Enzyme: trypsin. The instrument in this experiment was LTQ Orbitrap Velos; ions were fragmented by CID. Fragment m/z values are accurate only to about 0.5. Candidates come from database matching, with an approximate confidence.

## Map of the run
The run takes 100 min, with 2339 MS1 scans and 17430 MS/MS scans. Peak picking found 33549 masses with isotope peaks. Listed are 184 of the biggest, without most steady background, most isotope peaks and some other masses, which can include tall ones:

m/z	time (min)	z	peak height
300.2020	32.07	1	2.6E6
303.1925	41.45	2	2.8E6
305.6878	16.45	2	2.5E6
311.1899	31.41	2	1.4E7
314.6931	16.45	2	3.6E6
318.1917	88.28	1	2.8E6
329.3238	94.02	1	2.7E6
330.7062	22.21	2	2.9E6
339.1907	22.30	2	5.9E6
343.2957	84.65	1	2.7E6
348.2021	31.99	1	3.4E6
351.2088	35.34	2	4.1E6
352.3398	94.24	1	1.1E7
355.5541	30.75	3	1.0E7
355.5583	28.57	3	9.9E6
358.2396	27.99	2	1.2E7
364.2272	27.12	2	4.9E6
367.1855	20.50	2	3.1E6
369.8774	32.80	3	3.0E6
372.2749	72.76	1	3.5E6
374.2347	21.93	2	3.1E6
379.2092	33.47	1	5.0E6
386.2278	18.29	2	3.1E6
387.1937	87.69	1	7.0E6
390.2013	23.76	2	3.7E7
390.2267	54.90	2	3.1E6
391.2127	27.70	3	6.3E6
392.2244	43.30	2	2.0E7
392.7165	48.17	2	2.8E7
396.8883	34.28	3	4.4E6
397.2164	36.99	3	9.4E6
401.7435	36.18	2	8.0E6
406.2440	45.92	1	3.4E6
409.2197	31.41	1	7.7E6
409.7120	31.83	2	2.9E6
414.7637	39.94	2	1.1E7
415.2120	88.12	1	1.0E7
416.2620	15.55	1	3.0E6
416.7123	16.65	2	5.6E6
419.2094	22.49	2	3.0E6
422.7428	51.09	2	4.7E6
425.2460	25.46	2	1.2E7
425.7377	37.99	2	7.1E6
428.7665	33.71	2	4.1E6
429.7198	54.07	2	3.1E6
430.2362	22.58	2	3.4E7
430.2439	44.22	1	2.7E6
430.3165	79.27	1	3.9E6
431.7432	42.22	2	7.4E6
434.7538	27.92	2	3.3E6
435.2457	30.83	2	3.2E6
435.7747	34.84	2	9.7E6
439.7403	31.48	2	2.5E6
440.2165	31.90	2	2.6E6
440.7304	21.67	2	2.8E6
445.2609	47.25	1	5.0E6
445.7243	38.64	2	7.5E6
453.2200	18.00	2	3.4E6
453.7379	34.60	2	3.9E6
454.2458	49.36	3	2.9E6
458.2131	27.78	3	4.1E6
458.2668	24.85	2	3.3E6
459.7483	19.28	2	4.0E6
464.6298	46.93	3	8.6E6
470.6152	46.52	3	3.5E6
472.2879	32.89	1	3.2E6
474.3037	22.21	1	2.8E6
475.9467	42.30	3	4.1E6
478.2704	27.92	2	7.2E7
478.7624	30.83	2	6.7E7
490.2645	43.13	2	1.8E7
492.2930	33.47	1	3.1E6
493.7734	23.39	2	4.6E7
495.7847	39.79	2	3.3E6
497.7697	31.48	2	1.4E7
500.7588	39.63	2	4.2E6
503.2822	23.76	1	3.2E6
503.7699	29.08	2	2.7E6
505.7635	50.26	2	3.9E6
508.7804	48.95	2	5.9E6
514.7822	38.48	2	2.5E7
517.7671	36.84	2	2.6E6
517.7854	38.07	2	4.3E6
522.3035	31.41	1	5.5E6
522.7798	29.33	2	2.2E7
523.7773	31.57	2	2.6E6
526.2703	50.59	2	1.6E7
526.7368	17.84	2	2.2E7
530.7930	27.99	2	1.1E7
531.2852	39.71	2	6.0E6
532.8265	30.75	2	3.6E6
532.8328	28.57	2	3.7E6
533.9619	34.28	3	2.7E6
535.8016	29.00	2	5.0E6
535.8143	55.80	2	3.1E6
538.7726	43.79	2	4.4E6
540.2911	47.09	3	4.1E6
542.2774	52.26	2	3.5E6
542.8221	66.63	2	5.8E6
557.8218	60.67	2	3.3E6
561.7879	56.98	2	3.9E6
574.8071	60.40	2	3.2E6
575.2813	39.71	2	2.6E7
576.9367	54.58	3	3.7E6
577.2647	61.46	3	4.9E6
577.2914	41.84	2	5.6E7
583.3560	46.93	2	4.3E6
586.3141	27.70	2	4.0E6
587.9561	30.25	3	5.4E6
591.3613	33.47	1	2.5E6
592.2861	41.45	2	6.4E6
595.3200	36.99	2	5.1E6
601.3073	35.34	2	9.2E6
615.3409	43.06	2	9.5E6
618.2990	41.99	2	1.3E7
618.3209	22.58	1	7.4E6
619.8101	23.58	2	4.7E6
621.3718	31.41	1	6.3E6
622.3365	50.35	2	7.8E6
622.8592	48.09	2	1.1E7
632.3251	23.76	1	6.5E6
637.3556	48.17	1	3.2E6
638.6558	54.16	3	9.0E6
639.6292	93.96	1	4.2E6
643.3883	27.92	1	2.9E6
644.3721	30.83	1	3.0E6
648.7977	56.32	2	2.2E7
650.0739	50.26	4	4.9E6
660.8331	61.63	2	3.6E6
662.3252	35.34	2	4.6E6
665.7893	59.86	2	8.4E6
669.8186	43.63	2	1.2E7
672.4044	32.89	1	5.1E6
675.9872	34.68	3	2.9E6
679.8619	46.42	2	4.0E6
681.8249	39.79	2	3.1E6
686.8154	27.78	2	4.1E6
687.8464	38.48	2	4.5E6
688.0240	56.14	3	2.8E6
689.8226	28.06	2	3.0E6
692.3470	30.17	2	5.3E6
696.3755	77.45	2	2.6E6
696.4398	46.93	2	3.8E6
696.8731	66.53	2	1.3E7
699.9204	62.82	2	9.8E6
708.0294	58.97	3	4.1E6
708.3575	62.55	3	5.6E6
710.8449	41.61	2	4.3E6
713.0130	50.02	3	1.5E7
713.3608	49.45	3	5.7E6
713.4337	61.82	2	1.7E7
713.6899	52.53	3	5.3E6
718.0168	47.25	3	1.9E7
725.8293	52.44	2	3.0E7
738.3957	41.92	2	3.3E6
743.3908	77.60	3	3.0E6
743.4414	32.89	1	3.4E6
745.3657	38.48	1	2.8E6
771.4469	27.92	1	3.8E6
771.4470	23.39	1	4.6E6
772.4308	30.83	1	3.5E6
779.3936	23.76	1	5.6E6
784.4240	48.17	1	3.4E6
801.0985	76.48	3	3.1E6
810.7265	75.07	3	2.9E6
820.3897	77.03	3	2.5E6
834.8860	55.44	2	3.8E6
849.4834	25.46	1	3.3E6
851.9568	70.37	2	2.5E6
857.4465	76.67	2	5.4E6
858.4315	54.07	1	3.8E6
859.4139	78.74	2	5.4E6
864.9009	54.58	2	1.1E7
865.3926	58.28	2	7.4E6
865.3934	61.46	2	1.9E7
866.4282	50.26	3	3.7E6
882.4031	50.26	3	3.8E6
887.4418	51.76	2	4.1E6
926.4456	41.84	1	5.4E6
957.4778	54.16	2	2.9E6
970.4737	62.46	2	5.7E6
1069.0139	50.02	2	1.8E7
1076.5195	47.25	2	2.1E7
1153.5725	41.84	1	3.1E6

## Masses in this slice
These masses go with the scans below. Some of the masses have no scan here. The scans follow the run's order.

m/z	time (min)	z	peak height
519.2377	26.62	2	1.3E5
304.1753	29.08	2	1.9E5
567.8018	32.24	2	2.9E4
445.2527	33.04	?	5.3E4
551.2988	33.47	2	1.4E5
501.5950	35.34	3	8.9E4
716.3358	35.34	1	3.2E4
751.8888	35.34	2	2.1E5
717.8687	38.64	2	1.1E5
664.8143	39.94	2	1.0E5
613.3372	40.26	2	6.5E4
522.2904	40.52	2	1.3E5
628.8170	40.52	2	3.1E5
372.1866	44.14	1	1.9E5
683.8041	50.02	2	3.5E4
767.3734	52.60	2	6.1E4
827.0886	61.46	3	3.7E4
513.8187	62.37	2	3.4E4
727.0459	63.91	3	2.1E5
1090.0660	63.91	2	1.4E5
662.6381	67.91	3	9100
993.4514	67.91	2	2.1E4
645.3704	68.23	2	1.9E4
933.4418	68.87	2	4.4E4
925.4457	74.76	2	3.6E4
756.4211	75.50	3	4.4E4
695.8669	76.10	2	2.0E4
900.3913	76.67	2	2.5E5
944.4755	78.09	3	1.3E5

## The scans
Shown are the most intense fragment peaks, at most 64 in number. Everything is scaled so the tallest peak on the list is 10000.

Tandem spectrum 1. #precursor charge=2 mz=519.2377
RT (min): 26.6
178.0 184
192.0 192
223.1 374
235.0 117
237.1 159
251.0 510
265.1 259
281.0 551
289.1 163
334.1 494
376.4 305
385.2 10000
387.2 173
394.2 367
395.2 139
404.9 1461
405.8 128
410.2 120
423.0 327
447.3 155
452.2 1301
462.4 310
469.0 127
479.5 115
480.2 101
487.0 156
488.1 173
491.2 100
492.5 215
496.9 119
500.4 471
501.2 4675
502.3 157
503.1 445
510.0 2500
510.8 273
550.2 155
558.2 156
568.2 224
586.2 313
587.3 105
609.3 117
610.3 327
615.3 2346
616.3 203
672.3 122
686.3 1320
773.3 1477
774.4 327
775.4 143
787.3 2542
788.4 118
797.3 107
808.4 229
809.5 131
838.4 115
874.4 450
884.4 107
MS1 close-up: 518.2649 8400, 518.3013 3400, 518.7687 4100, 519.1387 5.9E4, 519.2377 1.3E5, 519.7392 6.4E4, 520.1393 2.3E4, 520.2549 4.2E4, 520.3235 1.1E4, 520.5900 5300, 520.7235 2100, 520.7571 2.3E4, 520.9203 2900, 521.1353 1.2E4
Best match: YSTAYYNR (prob. 99%)
Matched peaks:
452.2: y3
615.3: y4
686.3: y5
787.3: y6
394.2: y6^2
874.4: y7
251.0: b2
423.0: b4
586.2: b5
385.2: y6-18^2
334.1: b3-18
568.2: b5-18
223.1: a2
510.0: precursor-18^2
587.3: b5 13C
616.3: y4 13C
788.4: y6 13C

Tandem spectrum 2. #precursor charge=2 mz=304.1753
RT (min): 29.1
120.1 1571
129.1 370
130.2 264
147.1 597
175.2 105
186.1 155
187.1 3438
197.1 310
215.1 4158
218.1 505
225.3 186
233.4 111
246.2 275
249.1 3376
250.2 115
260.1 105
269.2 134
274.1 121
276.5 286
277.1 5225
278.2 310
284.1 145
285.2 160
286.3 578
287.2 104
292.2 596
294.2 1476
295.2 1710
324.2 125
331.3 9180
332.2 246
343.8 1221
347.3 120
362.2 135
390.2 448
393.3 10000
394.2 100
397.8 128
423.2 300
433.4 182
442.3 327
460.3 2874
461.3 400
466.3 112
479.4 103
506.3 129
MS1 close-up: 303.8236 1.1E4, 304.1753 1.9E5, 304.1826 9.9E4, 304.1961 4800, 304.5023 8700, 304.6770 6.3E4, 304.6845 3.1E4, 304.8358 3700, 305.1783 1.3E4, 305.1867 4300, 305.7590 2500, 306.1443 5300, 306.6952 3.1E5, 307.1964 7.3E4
Best match: not identified

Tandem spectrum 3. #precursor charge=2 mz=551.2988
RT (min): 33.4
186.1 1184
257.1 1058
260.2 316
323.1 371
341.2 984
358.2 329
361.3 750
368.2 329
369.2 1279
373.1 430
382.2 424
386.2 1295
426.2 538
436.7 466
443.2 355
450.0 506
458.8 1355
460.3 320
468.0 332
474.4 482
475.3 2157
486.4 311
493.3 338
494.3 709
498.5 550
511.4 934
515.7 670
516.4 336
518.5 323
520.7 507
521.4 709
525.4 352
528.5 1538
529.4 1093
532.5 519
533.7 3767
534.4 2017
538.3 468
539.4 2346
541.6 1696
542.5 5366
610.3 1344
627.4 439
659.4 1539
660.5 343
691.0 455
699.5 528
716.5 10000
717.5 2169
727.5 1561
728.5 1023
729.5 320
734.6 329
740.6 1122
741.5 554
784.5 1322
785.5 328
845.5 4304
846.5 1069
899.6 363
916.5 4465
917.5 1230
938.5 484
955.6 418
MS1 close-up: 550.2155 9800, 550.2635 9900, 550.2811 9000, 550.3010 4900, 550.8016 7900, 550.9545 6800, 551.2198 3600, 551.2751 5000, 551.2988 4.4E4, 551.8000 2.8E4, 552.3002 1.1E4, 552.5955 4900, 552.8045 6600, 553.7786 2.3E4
Best match: ANAEGLANTLK (prob. 99%)
Matched peaks:
260.2: y2
361.3: y3
475.3: y4
659.4: y6
716.5: y7
845.5: y8
916.5: y9
458.8: y9^2
186.1: b2
257.1: b3
386.2: b4
443.2: b5
627.4: b7
955.6: b10
699.5: y7-17
899.6: y9-17
368.2: b4-18
369.2: b4-17
426.2: b5-17
538.3: b6-18
610.3: b7-17
938.5: b10-17
358.2: a4
542.5: precursor-18^2
660.5: y6 13C
717.5: y7 13C
846.5: y8 13C
917.5: y9 13C

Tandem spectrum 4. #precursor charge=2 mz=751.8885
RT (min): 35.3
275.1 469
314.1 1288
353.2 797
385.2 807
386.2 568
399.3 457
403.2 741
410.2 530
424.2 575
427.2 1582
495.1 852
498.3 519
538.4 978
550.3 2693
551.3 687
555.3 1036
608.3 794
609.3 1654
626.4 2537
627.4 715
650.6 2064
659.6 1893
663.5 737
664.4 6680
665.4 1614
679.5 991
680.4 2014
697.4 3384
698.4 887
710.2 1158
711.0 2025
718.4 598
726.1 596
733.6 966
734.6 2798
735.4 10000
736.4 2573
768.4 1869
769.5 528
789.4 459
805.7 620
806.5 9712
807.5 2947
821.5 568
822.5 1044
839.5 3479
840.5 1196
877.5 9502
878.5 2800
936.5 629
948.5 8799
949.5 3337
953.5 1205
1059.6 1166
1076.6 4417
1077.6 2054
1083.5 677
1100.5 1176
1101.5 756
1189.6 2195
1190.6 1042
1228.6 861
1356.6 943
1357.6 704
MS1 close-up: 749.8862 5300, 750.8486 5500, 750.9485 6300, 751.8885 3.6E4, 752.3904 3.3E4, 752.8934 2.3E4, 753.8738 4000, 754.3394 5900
Best match: GQQLQAAAANFQQK (prob. 99%)
Matched peaks:
275.1: y2
403.2: y3
550.3: y4
664.4: y5
735.4: y6
806.5: y7
877.5: y8
948.5: y9
1076.6: y10
1189.6: y11
659.6: y12^2
314.1: b3
427.2: b4
555.3: b5
626.4: b6
697.4: b7
768.4: b8
839.5: b9
953.5: b10
1100.5: b11
1228.6: b12
1356.6: b13
385.2: y3-18
718.4: y6-17
789.4: y7-17
1059.6: y10-17
410.2: b4-17
538.4: b5-17
608.3: b6-18
609.3: b6-17
680.4: b7-17
821.5: b9-18
822.5: b9-17
936.5: b10-17
1083.5: b11-17
399.3: a4
551.3: y4 13C
627.4: b6 13C
665.4: y5 13C
698.4: b7 13C
736.4: y6 13C
769.5: b8 13C
807.5: y7 13C
840.5: b9 13C
878.5: y8 13C
949.5: y9 13C
1077.6: y10 13C
1101.5: b11 13C
1190.6: y11 13C
1357.6: b13 13C

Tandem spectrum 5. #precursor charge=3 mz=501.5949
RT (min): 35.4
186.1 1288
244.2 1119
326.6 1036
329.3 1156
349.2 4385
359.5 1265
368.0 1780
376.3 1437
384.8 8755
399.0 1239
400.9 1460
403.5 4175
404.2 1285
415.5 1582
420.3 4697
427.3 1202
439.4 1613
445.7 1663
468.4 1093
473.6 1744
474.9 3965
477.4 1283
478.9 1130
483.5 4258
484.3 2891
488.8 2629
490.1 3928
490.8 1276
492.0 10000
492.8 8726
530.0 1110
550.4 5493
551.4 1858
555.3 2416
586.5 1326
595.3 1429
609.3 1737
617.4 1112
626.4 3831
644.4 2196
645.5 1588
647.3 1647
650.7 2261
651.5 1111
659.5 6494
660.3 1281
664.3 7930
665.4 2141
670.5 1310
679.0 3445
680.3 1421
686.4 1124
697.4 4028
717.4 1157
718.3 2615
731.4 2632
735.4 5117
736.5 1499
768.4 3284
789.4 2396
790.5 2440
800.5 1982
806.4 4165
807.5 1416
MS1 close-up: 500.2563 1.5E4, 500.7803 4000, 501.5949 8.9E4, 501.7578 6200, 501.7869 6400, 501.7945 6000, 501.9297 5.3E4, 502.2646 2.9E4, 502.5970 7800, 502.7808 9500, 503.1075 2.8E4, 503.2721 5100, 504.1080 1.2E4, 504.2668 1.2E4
Same neutral mass as scan 4, in a different charge state and at about the same time. Shared peaks include that scan's b6, b7, b8, y4, y5, y6, y7 and y12^2.
Best match: GQQLQAAAANFQQK (prob. 99%)
Matched peaks:
550.4: y4
664.3: y5
735.4: y6
806.4: y7
439.4: y8^2
474.9: y9^2
595.3: y11^2
659.5: y12^2
186.1: b2
427.3: b4
555.3: b5
626.4: b6
697.4: b7
349.2: b7^2
768.4: b8
384.8: b8^2
420.3: b9^2
477.4: b10^2
679.0: b13^2
647.3: y5-17
717.4: y6-18
718.3: y6-17
609.3: b6-17
551.4: y4 13C
665.4: y5 13C
736.5: y6 13C
807.5: y7 13C

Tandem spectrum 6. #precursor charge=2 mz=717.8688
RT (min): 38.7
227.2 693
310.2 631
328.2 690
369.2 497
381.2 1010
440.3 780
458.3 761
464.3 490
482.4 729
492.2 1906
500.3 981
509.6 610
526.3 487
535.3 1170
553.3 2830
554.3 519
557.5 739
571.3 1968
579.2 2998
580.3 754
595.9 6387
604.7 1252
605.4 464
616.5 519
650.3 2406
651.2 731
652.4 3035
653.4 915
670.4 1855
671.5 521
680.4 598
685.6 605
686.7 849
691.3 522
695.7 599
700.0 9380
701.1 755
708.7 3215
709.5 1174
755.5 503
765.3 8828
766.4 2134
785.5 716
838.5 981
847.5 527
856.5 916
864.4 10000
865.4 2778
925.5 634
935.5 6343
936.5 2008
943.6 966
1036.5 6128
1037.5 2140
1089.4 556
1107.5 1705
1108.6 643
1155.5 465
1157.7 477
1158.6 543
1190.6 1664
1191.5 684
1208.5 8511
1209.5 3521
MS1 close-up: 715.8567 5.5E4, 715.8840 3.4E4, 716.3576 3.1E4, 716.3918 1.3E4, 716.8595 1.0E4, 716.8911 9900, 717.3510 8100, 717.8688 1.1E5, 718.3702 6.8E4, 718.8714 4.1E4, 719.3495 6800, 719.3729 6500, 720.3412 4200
Best match: LITATAVDASTEDK (prob. 99%)
Matched peaks:
492.2: y4
579.2: y5
650.3: y6
765.3: y7
864.4: y8
935.5: y9
1036.5: y10
1107.5: y11
1208.5: y12
604.7: y12^2
227.2: b2
328.2: b3
500.3: b5
571.3: b6
670.4: b7
785.5: b8
856.5: b9
943.6: b10
847.5: y8-17
1190.6: y12-18
595.9: y12-18^2
310.2: b3-18
381.2: b4-18
482.4: b5-18
553.3: b6-18
838.5: b9-18
925.5: b10-18
652.4: b7-18 or y13-18^2
708.7: precursor-18^2
580.3: y5 13C
651.2: y6 13C
671.5: b7 13C
766.4: y7 13C
865.4: y8 13C
936.5: y9 13C
1037.5: y10 13C
1108.6: y11 13C
1209.5: y12 13C

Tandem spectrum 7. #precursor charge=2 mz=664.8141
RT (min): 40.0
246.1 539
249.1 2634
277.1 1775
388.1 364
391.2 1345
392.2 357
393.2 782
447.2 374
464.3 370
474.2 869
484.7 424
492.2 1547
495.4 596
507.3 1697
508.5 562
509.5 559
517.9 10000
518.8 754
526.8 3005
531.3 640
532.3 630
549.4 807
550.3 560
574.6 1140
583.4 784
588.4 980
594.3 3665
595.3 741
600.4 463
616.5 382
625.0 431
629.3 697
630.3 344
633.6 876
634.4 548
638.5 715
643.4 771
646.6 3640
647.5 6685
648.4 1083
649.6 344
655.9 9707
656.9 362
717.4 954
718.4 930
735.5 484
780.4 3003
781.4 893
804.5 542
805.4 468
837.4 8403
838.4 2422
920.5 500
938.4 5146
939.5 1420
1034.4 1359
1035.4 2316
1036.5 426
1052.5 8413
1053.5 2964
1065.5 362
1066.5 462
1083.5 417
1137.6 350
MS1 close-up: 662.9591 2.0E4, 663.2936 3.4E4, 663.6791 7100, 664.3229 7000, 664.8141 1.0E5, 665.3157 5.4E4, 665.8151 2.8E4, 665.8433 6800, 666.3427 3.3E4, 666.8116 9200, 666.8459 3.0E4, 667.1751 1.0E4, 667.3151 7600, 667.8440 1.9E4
Best match: YLNTGDASNFAR (prob. 99%)
Matched peaks:
246.1: y2
393.2: y3
507.3: y4
594.3: y5
780.4: y7
837.4: y8
938.4: y9
1052.5: y10
526.8: y10^2
583.4: y11^2
277.1: b2
391.2: b3
492.2: b4
549.4: b5
1083.5: b10
1034.4: y10-18
1035.4: y10-17
517.9: y10-18^2
474.2: b4-18
531.3: b5-18
717.4: b7-18
804.5: b8-18
1065.5: b10-18
1066.5: b10-17
1137.6: b11-17
249.1: a2
464.3: a4
655.9: precursor-18^2
392.2: b3 13C
508.5: y4 13C
595.3: y5 13C
781.4: y7 13C
838.4: y8 13C
939.5: y9 13C
1036.5: y10-17 13C
1053.5: y10 13C

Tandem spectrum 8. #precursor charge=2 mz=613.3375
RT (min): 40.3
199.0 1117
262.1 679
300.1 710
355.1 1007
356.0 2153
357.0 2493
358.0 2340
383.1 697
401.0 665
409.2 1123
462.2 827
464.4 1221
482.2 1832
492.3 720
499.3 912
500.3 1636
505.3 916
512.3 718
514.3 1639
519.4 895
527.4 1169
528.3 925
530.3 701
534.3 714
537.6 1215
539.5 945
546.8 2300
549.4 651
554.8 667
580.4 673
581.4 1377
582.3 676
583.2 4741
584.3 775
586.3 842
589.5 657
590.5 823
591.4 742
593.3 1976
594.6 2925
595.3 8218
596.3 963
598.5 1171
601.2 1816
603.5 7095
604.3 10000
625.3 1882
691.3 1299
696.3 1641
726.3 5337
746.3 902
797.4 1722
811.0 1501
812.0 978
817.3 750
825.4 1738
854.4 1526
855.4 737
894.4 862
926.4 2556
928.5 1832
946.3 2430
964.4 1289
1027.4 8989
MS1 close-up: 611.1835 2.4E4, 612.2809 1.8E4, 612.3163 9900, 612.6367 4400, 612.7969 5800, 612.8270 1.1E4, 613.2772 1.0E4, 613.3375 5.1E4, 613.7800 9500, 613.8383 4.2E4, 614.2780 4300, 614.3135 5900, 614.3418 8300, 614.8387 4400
Best match: VVTTVTYSLKD (prob. 99%)
Matched peaks:
262.1: y2
462.2: y4
625.3: y5
726.3: y6
825.4: y7
926.4: y8
1027.4: y9
514.3: y9^2
199.0: b2
300.1: b3
500.3: b5
601.2: b6
964.4: b9
554.8: y10-18^2
383.1: b4-18
482.2: b5-18
583.2: b6-18
746.3: b7-18
604.3: precursor-18^2
584.3: b6-18 13C

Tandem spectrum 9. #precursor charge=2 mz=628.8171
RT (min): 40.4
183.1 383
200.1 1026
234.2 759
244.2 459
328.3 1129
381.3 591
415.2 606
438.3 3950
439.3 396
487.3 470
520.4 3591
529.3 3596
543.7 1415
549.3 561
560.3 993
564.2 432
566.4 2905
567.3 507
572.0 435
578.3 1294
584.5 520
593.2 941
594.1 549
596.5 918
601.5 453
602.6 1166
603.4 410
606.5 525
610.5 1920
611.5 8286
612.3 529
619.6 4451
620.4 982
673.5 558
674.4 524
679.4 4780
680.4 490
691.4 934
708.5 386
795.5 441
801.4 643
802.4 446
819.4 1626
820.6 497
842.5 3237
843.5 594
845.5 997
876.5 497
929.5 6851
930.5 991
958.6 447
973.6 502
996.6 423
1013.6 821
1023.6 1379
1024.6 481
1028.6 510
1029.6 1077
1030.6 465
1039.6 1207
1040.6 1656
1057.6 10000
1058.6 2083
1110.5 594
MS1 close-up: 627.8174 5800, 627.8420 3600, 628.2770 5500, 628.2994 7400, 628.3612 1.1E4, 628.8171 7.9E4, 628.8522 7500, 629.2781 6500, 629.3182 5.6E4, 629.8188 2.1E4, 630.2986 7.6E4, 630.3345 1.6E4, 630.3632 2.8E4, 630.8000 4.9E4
Best match: AQQSYLQGFSK (prob. 99%)
Matched peaks:
234.2: y2
381.3: y3
438.3: y4
566.4: y5
679.4: y6
842.5: y7
929.5: y8
1057.6: y9
529.3: y9^2
200.1: b2
328.3: b3
415.2: b4
578.3: b5
691.4: b6
819.4: b7
876.5: b8
1023.6: b9
1110.5: b10
549.3: y5-17
1039.6: y9-18
1040.6: y9-17
520.4: y9-18^2
183.1: b2-17
560.3: b5-18
673.5: b6-18
801.4: b7-18
619.6: precursor-18^2
439.3: y4 13C
567.3: y5 13C
680.4: y6 13C
820.6: b7 13C
843.5: y7 13C
930.5: y8 13C
1024.6: b9 13C
1058.6: y9 13C

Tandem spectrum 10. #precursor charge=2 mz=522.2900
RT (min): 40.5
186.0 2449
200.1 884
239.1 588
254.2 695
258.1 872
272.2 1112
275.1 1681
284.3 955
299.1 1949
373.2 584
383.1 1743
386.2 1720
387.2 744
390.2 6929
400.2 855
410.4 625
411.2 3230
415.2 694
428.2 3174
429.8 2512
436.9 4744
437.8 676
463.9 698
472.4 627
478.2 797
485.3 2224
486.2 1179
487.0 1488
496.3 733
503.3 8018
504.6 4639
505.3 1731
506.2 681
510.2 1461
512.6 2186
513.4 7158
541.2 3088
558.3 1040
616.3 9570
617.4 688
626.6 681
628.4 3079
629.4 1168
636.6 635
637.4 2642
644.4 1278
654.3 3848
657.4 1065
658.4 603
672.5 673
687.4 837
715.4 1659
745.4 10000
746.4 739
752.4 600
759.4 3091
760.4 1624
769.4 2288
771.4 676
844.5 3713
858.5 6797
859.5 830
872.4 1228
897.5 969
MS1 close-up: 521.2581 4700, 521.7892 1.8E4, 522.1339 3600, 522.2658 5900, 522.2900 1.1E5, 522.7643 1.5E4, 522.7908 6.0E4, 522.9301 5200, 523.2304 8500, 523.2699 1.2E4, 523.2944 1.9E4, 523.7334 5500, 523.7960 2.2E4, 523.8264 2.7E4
Best match: ANLEIIDQK (prob. 99%)
Matched peaks:
275.1: y2
390.2: y3
503.3: y4
616.3: y5
745.4: y6
858.5: y7
429.8: y7^2
487.0: y8^2
186.0: b2
299.1: b3
428.2: b4
541.2: b5
654.3: b6
769.4: b7
897.5: b8
258.1: y2-17
411.2: b4-17
637.4: b6-17
752.4: b7-17
400.2: a4
513.4: precursor-18^2
617.4: y5 13C
746.4: y6 13C
859.5: y7 13C

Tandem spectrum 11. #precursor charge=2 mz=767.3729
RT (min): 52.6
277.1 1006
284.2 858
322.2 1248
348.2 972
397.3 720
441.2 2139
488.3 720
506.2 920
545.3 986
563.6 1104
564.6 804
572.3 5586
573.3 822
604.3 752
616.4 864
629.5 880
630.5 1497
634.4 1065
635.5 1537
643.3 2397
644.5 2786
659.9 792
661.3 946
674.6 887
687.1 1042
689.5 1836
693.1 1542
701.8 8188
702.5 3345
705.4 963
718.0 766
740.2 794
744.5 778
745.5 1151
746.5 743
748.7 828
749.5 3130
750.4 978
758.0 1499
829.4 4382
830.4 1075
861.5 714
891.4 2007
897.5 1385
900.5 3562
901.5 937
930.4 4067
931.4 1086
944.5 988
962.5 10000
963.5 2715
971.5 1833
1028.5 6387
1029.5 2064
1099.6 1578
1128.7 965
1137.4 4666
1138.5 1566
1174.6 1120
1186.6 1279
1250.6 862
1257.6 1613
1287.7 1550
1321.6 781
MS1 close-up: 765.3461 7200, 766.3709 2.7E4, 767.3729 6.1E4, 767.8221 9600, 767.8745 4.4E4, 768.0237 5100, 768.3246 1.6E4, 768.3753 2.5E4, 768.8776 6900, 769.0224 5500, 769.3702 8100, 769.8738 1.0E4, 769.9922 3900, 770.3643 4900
Best match: FEAAAGSEKAPDLDI (prob. 85%)
Matched peaks:
572.3: y5
643.3: y6
900.5: y8
1186.6: y12
1257.6: y13
629.5: y13^2
277.1: b2
348.2: b3
634.4: b7
891.4: b9
962.5: b10
1174.6: b12
1287.7: b13
644.5: b13^2
701.8: b14^2
944.5: b10-18
573.3: y5 13C
901.5: y8 13C
963.5: b10 13C

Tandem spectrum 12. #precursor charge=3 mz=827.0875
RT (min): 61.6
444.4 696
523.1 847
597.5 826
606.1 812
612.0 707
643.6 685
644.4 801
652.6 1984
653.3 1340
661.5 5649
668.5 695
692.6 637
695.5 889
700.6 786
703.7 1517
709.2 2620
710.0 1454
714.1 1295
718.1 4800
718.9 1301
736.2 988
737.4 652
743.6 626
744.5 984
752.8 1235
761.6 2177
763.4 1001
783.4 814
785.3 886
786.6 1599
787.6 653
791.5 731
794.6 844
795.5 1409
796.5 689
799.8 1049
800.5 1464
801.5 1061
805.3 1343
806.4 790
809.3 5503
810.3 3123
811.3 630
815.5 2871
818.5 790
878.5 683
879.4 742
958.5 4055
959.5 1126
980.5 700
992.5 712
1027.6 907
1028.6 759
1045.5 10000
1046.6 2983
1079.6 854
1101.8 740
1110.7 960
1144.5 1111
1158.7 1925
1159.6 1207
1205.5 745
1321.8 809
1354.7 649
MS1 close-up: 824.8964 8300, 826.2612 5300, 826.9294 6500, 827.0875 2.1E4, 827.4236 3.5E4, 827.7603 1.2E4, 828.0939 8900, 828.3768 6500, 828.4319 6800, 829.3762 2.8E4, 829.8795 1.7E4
Best match: LVVHQDWNSNQLSN(deam)GNDIALLK (prob. 70%); or LVVHQDWNSNQLSNGN(deam)DIALLK (prob. 20%)
Localization is not certain.
Matched peaks for the leading candidate:
444.4: y4
786.6: y7
958.5: y9
1045.5: y10
1158.7: y11
744.5: y14^2
878.5: b7
992.5: b8
1079.6: b9
597.5: b10^2
1321.8: b11
661.5: b11^2
718.1: b12^2
761.6: b13^2
1110.7: b20^2
1027.6: y10-18
1101.8: b20-18^2
787.6: y7 13C
959.5: y9 13C
1046.6: y10 13C
1159.6: y11 13C

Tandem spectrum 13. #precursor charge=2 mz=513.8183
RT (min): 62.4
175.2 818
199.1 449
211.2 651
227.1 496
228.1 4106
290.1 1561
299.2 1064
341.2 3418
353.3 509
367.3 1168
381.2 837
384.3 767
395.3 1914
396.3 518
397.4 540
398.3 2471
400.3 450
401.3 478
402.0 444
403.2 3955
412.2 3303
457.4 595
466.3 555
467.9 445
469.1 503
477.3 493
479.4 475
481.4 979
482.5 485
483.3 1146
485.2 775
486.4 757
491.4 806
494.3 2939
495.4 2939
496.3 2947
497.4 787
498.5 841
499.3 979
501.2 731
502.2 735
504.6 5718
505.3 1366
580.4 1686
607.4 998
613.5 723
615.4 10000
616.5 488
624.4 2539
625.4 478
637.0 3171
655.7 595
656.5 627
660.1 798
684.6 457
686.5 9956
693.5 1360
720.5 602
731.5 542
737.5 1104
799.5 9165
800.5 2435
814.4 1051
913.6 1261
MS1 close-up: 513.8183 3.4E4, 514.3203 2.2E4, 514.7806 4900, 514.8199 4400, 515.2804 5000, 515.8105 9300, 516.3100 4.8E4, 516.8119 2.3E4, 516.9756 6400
Best match: INLAVLIDR (prob. 99%)
Matched peaks:
175.2: y1
290.1: y2
403.2: y3
615.4: y5
686.5: y6
799.5: y7
400.3: y7^2
913.6: y8
457.4: y8^2
228.1: b2
341.2: b3
412.2: b4
624.4: b6
737.5: b7
499.3: y4-17
211.2: b2-17
395.3: b4-17
494.3: b5-17
607.4: b6-17
720.5: b7-17
384.3: a4
483.3: a5
504.6: precursor-18^2
396.3: b4-17 13C
616.5: y5 13C
625.4: b6 13C
800.5: y7 13C

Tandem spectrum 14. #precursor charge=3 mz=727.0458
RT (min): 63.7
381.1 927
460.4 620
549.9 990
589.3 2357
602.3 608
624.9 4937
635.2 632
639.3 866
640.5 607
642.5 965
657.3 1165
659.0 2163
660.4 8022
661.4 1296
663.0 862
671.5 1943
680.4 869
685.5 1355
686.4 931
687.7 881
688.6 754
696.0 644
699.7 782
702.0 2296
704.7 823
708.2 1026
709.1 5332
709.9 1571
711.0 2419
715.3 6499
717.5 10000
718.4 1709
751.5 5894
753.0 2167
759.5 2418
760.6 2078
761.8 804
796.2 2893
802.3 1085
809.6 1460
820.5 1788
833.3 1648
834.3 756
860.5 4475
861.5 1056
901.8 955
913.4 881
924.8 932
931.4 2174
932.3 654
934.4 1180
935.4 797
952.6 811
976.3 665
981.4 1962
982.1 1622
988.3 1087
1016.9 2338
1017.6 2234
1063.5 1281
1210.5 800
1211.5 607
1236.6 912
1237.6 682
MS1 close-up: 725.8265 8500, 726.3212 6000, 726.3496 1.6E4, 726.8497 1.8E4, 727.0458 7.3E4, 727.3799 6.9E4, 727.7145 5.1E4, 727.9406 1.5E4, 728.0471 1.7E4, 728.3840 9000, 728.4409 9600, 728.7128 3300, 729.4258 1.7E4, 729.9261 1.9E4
Best match: VSATGQLYGSVNAATVAEELAK (prob. 90%)
Matched peaks:
460.4: y4
589.3: y5
660.4: y6
759.5: y7
860.5: y8
931.4: y9
680.4: y14^2
657.3: b7
820.5: b8
1063.5: b11
624.9: b13^2
711.0: b15^2
796.2: b17^2
549.9: y11-18^2
753.0: y15-18^2
952.6: y19-18^2
639.3: b7-18
702.0: b15-18^2
751.5: b16-18^2
661.4: y6 13C
861.5: y8 13C
932.3: y9 13C

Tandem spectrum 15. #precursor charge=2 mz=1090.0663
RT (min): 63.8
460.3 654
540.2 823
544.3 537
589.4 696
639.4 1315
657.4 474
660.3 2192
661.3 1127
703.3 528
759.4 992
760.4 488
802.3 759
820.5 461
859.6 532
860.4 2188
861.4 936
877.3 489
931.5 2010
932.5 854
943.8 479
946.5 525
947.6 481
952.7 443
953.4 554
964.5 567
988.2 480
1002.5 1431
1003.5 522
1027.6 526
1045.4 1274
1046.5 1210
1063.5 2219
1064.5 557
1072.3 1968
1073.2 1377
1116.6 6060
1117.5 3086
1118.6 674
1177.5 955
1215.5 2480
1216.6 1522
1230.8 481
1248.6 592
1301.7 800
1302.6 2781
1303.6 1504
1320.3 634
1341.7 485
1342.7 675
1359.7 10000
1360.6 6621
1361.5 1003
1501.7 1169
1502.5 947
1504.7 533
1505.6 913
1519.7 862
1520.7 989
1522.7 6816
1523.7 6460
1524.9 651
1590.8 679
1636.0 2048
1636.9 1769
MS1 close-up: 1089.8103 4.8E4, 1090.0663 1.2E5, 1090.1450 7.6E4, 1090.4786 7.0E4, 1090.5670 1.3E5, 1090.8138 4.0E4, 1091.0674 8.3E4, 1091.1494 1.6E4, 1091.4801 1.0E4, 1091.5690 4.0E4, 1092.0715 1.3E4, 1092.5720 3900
The same neutral mass as scan 14, at another charge and at about the same time. Recurring here: that scan's b8, b11, y4, y5, y6, y7, y8 and y9.
Best match: VSATGQLYGSVNAATVAEELAK (prob. 99%)
Matched peaks:
460.3: y4
589.4: y5
660.3: y6
759.4: y7
860.4: y8
931.5: y9
1002.5: y10
1116.6: y11
1215.5: y12
1359.7: y14
1522.7: y15
1636.0: y16
544.3: b6
657.4: b7
820.5: b8
877.3: b9
964.5: b10
1063.5: b11
1177.5: b12
1248.6: b13
1519.7: b16
1590.8: b17
1341.7: y14-18
1342.7: y14-17
1504.7: y15-18
639.4: b7-18
802.3: b8-18
946.5: b10-18
1045.4: b11-18
1301.7: b14-18
1501.7: b16-18
1302.6: y13 or b14-17
661.3: y6 13C
760.4: y7 13C
861.4: y8 13C
932.5: y9 13C
1003.5: y10 13C
1064.5: b11 13C
1117.5: y11 13C
1216.6: y12 13C
1360.6: y14 13C
1502.5: b16-18 13C
1520.7: b16 13C
1523.7: y15 13C
1636.9: y16 13C

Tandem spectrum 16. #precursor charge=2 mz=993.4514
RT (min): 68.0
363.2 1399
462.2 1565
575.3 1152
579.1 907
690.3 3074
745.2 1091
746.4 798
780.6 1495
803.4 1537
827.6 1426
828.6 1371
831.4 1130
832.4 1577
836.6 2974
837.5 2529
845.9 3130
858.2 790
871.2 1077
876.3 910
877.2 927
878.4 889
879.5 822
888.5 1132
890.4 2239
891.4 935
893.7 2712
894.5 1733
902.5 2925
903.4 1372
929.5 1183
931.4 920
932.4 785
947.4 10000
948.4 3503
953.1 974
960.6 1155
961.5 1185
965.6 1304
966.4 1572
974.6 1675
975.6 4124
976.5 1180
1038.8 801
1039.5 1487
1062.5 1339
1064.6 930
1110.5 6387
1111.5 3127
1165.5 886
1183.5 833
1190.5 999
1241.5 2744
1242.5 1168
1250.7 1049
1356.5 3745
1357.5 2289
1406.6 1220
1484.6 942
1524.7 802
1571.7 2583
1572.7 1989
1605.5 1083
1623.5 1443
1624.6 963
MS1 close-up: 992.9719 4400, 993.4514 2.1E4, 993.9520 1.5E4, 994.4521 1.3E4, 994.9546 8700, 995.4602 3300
Best match: AEDVSQDMYGSIDLVTDK (prob. 99%)
Matched peaks:
363.2: y3
462.2: y4
575.3: y5
690.3: y6
803.4: y7
890.4: y8
947.4: y9
1110.5: y10
1241.5: y11
1356.5: y12
1484.6: y13
1571.7: y14
745.2: b7
876.3: b8
1039.5: b9
1183.5: b11
1524.7: b14
1623.5: b15
929.5: y9-18
858.2: b8-18
891.4: y8 13C
948.4: y9 13C
1111.5: y10 13C
1242.5: y11 13C
1357.5: y12 13C
1572.7: y14 13C
1624.6: b15 13C

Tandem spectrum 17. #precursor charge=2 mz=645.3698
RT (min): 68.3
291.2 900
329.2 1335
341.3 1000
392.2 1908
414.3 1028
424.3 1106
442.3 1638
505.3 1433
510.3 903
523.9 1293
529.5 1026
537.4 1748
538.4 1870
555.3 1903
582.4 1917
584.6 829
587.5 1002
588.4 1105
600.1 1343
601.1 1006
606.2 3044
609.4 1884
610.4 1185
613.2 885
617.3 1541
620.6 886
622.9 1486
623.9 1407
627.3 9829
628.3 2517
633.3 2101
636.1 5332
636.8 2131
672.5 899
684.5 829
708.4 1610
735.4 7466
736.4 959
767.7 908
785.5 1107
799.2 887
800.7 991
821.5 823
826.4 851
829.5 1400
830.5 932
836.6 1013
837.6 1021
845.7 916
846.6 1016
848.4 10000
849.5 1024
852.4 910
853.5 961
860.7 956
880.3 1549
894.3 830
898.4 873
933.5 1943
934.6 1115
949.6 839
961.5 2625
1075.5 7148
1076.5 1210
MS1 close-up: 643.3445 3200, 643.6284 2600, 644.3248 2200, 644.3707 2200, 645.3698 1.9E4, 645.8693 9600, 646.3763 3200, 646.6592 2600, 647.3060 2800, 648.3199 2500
Best match: TLNLLETITSGK (prob. 99%)
Matched peaks:
291.2: y3
392.2: y4
505.3: y5
606.2: y6
735.4: y7
848.4: y8
961.5: y9
1075.5: y10
329.2: b3
442.3: b4
555.3: b5
785.5: b7
898.4: b8
537.4: b5-18
414.3: a4
538.4: y10^2 or b5-17
636.1: precursor-18^2
736.4: y7 13C
849.5: y8 13C
1076.5: y10 13C

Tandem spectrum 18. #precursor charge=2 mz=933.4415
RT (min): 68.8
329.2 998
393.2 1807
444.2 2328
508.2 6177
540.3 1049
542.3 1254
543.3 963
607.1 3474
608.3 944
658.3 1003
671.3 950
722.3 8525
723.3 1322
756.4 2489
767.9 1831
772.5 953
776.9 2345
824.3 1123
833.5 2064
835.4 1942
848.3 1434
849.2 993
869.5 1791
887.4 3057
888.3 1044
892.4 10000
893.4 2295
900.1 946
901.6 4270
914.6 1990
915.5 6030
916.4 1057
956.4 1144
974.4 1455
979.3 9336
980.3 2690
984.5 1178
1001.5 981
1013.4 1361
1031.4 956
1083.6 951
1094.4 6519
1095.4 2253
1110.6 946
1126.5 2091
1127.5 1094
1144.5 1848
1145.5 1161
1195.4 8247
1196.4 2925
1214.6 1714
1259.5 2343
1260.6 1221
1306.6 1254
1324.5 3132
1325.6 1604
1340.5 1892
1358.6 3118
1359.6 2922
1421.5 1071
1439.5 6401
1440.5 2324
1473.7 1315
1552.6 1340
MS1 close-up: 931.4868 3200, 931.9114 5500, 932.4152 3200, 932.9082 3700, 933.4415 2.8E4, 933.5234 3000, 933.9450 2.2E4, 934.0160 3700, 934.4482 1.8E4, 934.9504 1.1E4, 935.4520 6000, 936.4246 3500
Best match: LSILDETDSGLDVDAM(ox)R (prob. 99%)
Matched peaks:
393.2: y3
508.2: y4
607.1: y5
722.3: y6
835.4: y7
892.4: y8
979.3: y9
1094.4: y10
1195.4: y11
1324.5: y12
1439.5: y13
1552.6: y14
776.9: y14^2
833.5: y15^2
542.3: b5
671.3: b6
772.5: b7
887.4: b8
974.4: b9
1031.4: b10
1144.5: b11
1259.5: b12
1358.6: b13
1473.7: b14
1421.5: y13-18
956.4: b9-18
1013.4: b10-18
1126.5: b11-18
1340.5: b13-18
723.3: y6 13C
888.3: b8 13C
893.4: y8 13C
980.3: y9 13C
1095.4: y10 13C
1127.5: b11-18 13C
1145.5: b11 13C
1196.4: y11 13C
1260.6: b12 13C
1325.6: y12 13C
1359.6: b13 13C
1440.5: y13 13C

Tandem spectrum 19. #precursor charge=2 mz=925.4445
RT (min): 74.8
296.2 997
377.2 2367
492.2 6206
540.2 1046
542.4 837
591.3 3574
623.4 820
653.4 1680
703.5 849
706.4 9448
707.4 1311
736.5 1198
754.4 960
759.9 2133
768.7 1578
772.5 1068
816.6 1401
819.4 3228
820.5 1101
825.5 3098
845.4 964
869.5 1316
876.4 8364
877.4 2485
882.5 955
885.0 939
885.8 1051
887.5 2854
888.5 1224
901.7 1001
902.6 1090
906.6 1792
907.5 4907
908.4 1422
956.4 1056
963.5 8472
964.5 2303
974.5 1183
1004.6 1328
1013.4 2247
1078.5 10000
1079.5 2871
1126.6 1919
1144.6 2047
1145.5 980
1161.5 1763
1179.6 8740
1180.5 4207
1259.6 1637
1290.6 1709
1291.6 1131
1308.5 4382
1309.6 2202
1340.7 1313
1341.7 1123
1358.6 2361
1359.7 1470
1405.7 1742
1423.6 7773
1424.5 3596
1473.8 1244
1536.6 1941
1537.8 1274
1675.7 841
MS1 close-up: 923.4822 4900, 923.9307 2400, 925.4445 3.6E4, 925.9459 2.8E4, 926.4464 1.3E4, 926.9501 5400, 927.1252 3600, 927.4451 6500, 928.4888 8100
Relative to scan 18, this peptide measures about 15.99 Da lighter. Recurring here: that scan's b5, b7, b8, b9, b11, b12, b13 and b14. Moved by the same mass: that scan's y3 to 377.2, y4 to 492.2, y5 to 591.3, y6 to 706.4, y7 to 819.4.
Best match: LSILDETDSGLDVDAMR (prob. 99%)
Matched peaks:
377.2: y3
492.2: y4
591.3: y5
706.4: y6
819.4: y7
876.4: y8
963.5: y9
1078.5: y10
540.2: y10^2
1179.6: y11
1308.5: y12
1423.6: y13
1536.6: y14
825.5: y15^2
542.4: b5
772.5: b7
887.5: b8
974.5: b9
1144.6: b11
1259.6: b12
1358.6: b13
1473.8: b14
1675.7: b16
1161.5: y11-18
1290.6: y12-18
703.5: y13-18^2
296.2: b3-18
653.4: b6-18
754.4: b7-18
956.4: b9-18
1013.4: b10-18
1126.6: b11-18
1340.7: b13-18
707.4: y6 13C
820.5: y7 13C
877.4: y8 13C
888.5: b8 13C
964.5: y9 13C
1079.5: y10 13C
1145.5: b11 13C
1180.5: y11 13C
1309.6: y12 13C
1341.7: b13-18 13C
1359.7: b13 13C
1424.5: y13 13C
1537.8: y14 13C

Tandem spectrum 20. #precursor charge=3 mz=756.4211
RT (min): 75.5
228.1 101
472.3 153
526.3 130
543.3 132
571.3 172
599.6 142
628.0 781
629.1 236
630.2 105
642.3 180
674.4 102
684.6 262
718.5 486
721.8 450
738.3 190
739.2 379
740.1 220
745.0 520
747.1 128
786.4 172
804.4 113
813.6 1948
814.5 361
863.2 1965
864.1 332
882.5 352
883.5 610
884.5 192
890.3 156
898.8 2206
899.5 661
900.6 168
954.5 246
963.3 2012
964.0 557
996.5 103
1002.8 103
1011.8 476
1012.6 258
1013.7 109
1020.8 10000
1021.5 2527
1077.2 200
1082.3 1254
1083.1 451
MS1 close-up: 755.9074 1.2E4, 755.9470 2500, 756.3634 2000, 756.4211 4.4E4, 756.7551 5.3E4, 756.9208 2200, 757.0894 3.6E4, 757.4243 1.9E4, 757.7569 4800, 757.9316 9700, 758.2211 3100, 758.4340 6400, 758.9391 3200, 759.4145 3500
Best match: NLDEAVEELGLISGQKPLITK (prob. 99%)
Matched peaks:
628.0: y12^2
684.6: y13^2
813.6: y15^2
863.2: y16^2
898.8: y17^2
963.3: y18^2
1020.8: y19^2
1077.2: y20^2
718.5: y20^3
1011.8: y19-18^2
882.5: b8-18
883.5: b8-17

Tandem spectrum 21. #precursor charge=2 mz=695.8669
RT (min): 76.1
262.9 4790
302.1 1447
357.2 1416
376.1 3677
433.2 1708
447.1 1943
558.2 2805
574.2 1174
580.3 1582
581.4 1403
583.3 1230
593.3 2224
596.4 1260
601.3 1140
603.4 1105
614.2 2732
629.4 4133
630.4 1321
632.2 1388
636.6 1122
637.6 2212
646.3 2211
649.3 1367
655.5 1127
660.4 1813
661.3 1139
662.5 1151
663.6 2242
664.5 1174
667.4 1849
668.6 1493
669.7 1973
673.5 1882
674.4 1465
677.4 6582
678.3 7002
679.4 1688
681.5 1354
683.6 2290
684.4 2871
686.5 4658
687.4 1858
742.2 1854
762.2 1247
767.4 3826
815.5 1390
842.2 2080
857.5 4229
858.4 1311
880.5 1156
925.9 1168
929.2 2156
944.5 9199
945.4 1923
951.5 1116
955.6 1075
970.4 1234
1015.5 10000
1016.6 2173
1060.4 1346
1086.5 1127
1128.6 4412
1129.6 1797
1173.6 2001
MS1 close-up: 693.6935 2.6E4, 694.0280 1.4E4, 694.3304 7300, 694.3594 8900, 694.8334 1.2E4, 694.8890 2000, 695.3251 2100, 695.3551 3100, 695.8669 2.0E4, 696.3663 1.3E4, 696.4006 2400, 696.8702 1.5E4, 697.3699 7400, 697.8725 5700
Best match: DM(ox)IASDLANLIAK (prob. 99%)
Matched peaks:
558.2: y5
629.4: y6
857.5: y8
944.5: y9
1015.5: y10
1128.6: y11
262.9: b2
376.1: b3
447.1: b4
649.3: b6
762.2: b7
1060.4: b10
1173.6: b11
686.5: precursor-18^2
630.4: y6 13C
858.4: y8 13C
945.4: y9 13C
1016.6: y10 13C
1129.6: y11 13C

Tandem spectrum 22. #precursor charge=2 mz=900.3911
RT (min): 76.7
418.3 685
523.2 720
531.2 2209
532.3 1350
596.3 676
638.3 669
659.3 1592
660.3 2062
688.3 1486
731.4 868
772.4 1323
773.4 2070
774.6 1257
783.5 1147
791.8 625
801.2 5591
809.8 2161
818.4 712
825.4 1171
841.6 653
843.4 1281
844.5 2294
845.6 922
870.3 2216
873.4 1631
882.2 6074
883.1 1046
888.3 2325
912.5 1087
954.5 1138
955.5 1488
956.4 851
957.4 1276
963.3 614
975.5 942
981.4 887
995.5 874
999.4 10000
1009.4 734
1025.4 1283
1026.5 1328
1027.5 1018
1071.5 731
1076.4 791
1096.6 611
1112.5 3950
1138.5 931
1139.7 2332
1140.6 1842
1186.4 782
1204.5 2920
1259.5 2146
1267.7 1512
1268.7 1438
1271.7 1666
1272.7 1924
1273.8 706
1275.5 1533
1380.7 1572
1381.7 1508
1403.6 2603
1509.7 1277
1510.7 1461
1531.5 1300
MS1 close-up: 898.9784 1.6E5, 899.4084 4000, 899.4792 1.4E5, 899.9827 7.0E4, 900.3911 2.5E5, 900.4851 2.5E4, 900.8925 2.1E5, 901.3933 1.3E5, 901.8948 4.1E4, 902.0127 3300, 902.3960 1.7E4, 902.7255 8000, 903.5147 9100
Best match: YDDFFLSSTQAQQSY (prob. 99%)
Matched peaks:
596.3: y5
825.4: y7
912.5: y8
999.4: y9
1112.5: y10
1259.5: y11
688.3: b5
801.2: b6
888.3: b7
975.5: b8
1076.4: b9
1204.5: b10
1275.5: b11
1403.6: b12
1531.5: b13
981.4: y9-18
523.2: b4-18
870.3: b7-18
957.4: b8-18
1186.4: b10-18

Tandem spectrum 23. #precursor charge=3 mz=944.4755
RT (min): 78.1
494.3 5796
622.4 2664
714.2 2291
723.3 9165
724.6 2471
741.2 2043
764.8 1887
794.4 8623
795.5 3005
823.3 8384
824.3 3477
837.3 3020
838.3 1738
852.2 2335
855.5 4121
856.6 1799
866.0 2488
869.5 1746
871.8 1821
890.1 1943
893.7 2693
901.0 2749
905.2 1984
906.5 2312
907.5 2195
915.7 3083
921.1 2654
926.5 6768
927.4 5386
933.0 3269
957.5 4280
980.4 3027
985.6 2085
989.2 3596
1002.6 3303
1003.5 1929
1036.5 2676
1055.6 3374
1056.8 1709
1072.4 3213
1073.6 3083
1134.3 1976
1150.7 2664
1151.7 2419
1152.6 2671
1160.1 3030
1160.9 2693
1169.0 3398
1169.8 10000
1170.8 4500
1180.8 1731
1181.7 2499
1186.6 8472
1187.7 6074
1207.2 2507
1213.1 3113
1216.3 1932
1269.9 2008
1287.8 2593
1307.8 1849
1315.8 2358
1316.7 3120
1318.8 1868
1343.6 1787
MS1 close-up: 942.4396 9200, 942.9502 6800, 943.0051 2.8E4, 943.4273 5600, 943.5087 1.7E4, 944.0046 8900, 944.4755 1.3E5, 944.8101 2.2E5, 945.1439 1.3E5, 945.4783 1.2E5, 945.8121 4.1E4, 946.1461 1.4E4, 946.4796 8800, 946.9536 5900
Best match: VTSLINNLFALTTQENDYATQSM(ox)LK (prob. 99%)
Matched peaks:
494.3: y4
622.4: y5
723.3: y6
794.4: y7
957.5: y8
915.7: y16^2
989.2: y17^2
1216.3: y21^2
855.5: b8
1002.6: b9
1073.6: b10
1287.8: b12
1169.8: b21^2
1213.1: b22^2
906.5: y16-18^2
1036.5: y18-18^2
1150.7: y20-18^2
1207.2: y21-18^2
985.6: b9-17
823.3: y14^2 or b15^2
1186.6: y10 or b11
795.5: y7 13C
856.6: b8 13C
1003.5: b9 13C

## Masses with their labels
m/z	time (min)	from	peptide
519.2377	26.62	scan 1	YSTAYYNR
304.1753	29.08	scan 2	not assigned
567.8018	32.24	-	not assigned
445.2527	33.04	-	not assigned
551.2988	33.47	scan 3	ANAEGLANTLK
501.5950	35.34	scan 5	GQQLQAAAANFQQK
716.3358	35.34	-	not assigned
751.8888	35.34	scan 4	GQQLQAAAANFQQK
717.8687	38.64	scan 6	LITATAVDASTEDK
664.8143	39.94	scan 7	YLNTGDASNFAR
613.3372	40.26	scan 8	VVTTVTYSLKD
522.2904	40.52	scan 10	ANLEIIDQK
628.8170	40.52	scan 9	AQQSYLQGFSK
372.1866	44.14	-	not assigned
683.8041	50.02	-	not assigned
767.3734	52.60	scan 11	FEAAAGSEKAPDLDI
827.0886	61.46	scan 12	LVVHQDWNSNQLSN(deam)GNDIALLK (site uncertain)
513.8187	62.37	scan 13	INLAVLIDR
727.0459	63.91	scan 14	VSATGQLYGSVNAATVAEELAK
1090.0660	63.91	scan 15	VSATGQLYGSVNAATVAEELAK
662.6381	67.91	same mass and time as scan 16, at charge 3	AEDVSQDMYGSIDLVTDK
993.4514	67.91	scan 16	AEDVSQDMYGSIDLVTDK
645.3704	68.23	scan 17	TLNLLETITSGK
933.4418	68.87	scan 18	LSILDETDSGLDVDAM(ox)R
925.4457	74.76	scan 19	LSILDETDSGLDVDAMR
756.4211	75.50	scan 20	NLDEAVEELGLISGQKPLITK
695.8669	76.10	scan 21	DM(ox)IASDLANLIAK
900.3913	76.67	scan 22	YDDFFLSSTQAQQSY
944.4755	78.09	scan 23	VTSLINNLFALTTQENDYATQSM(ox)LK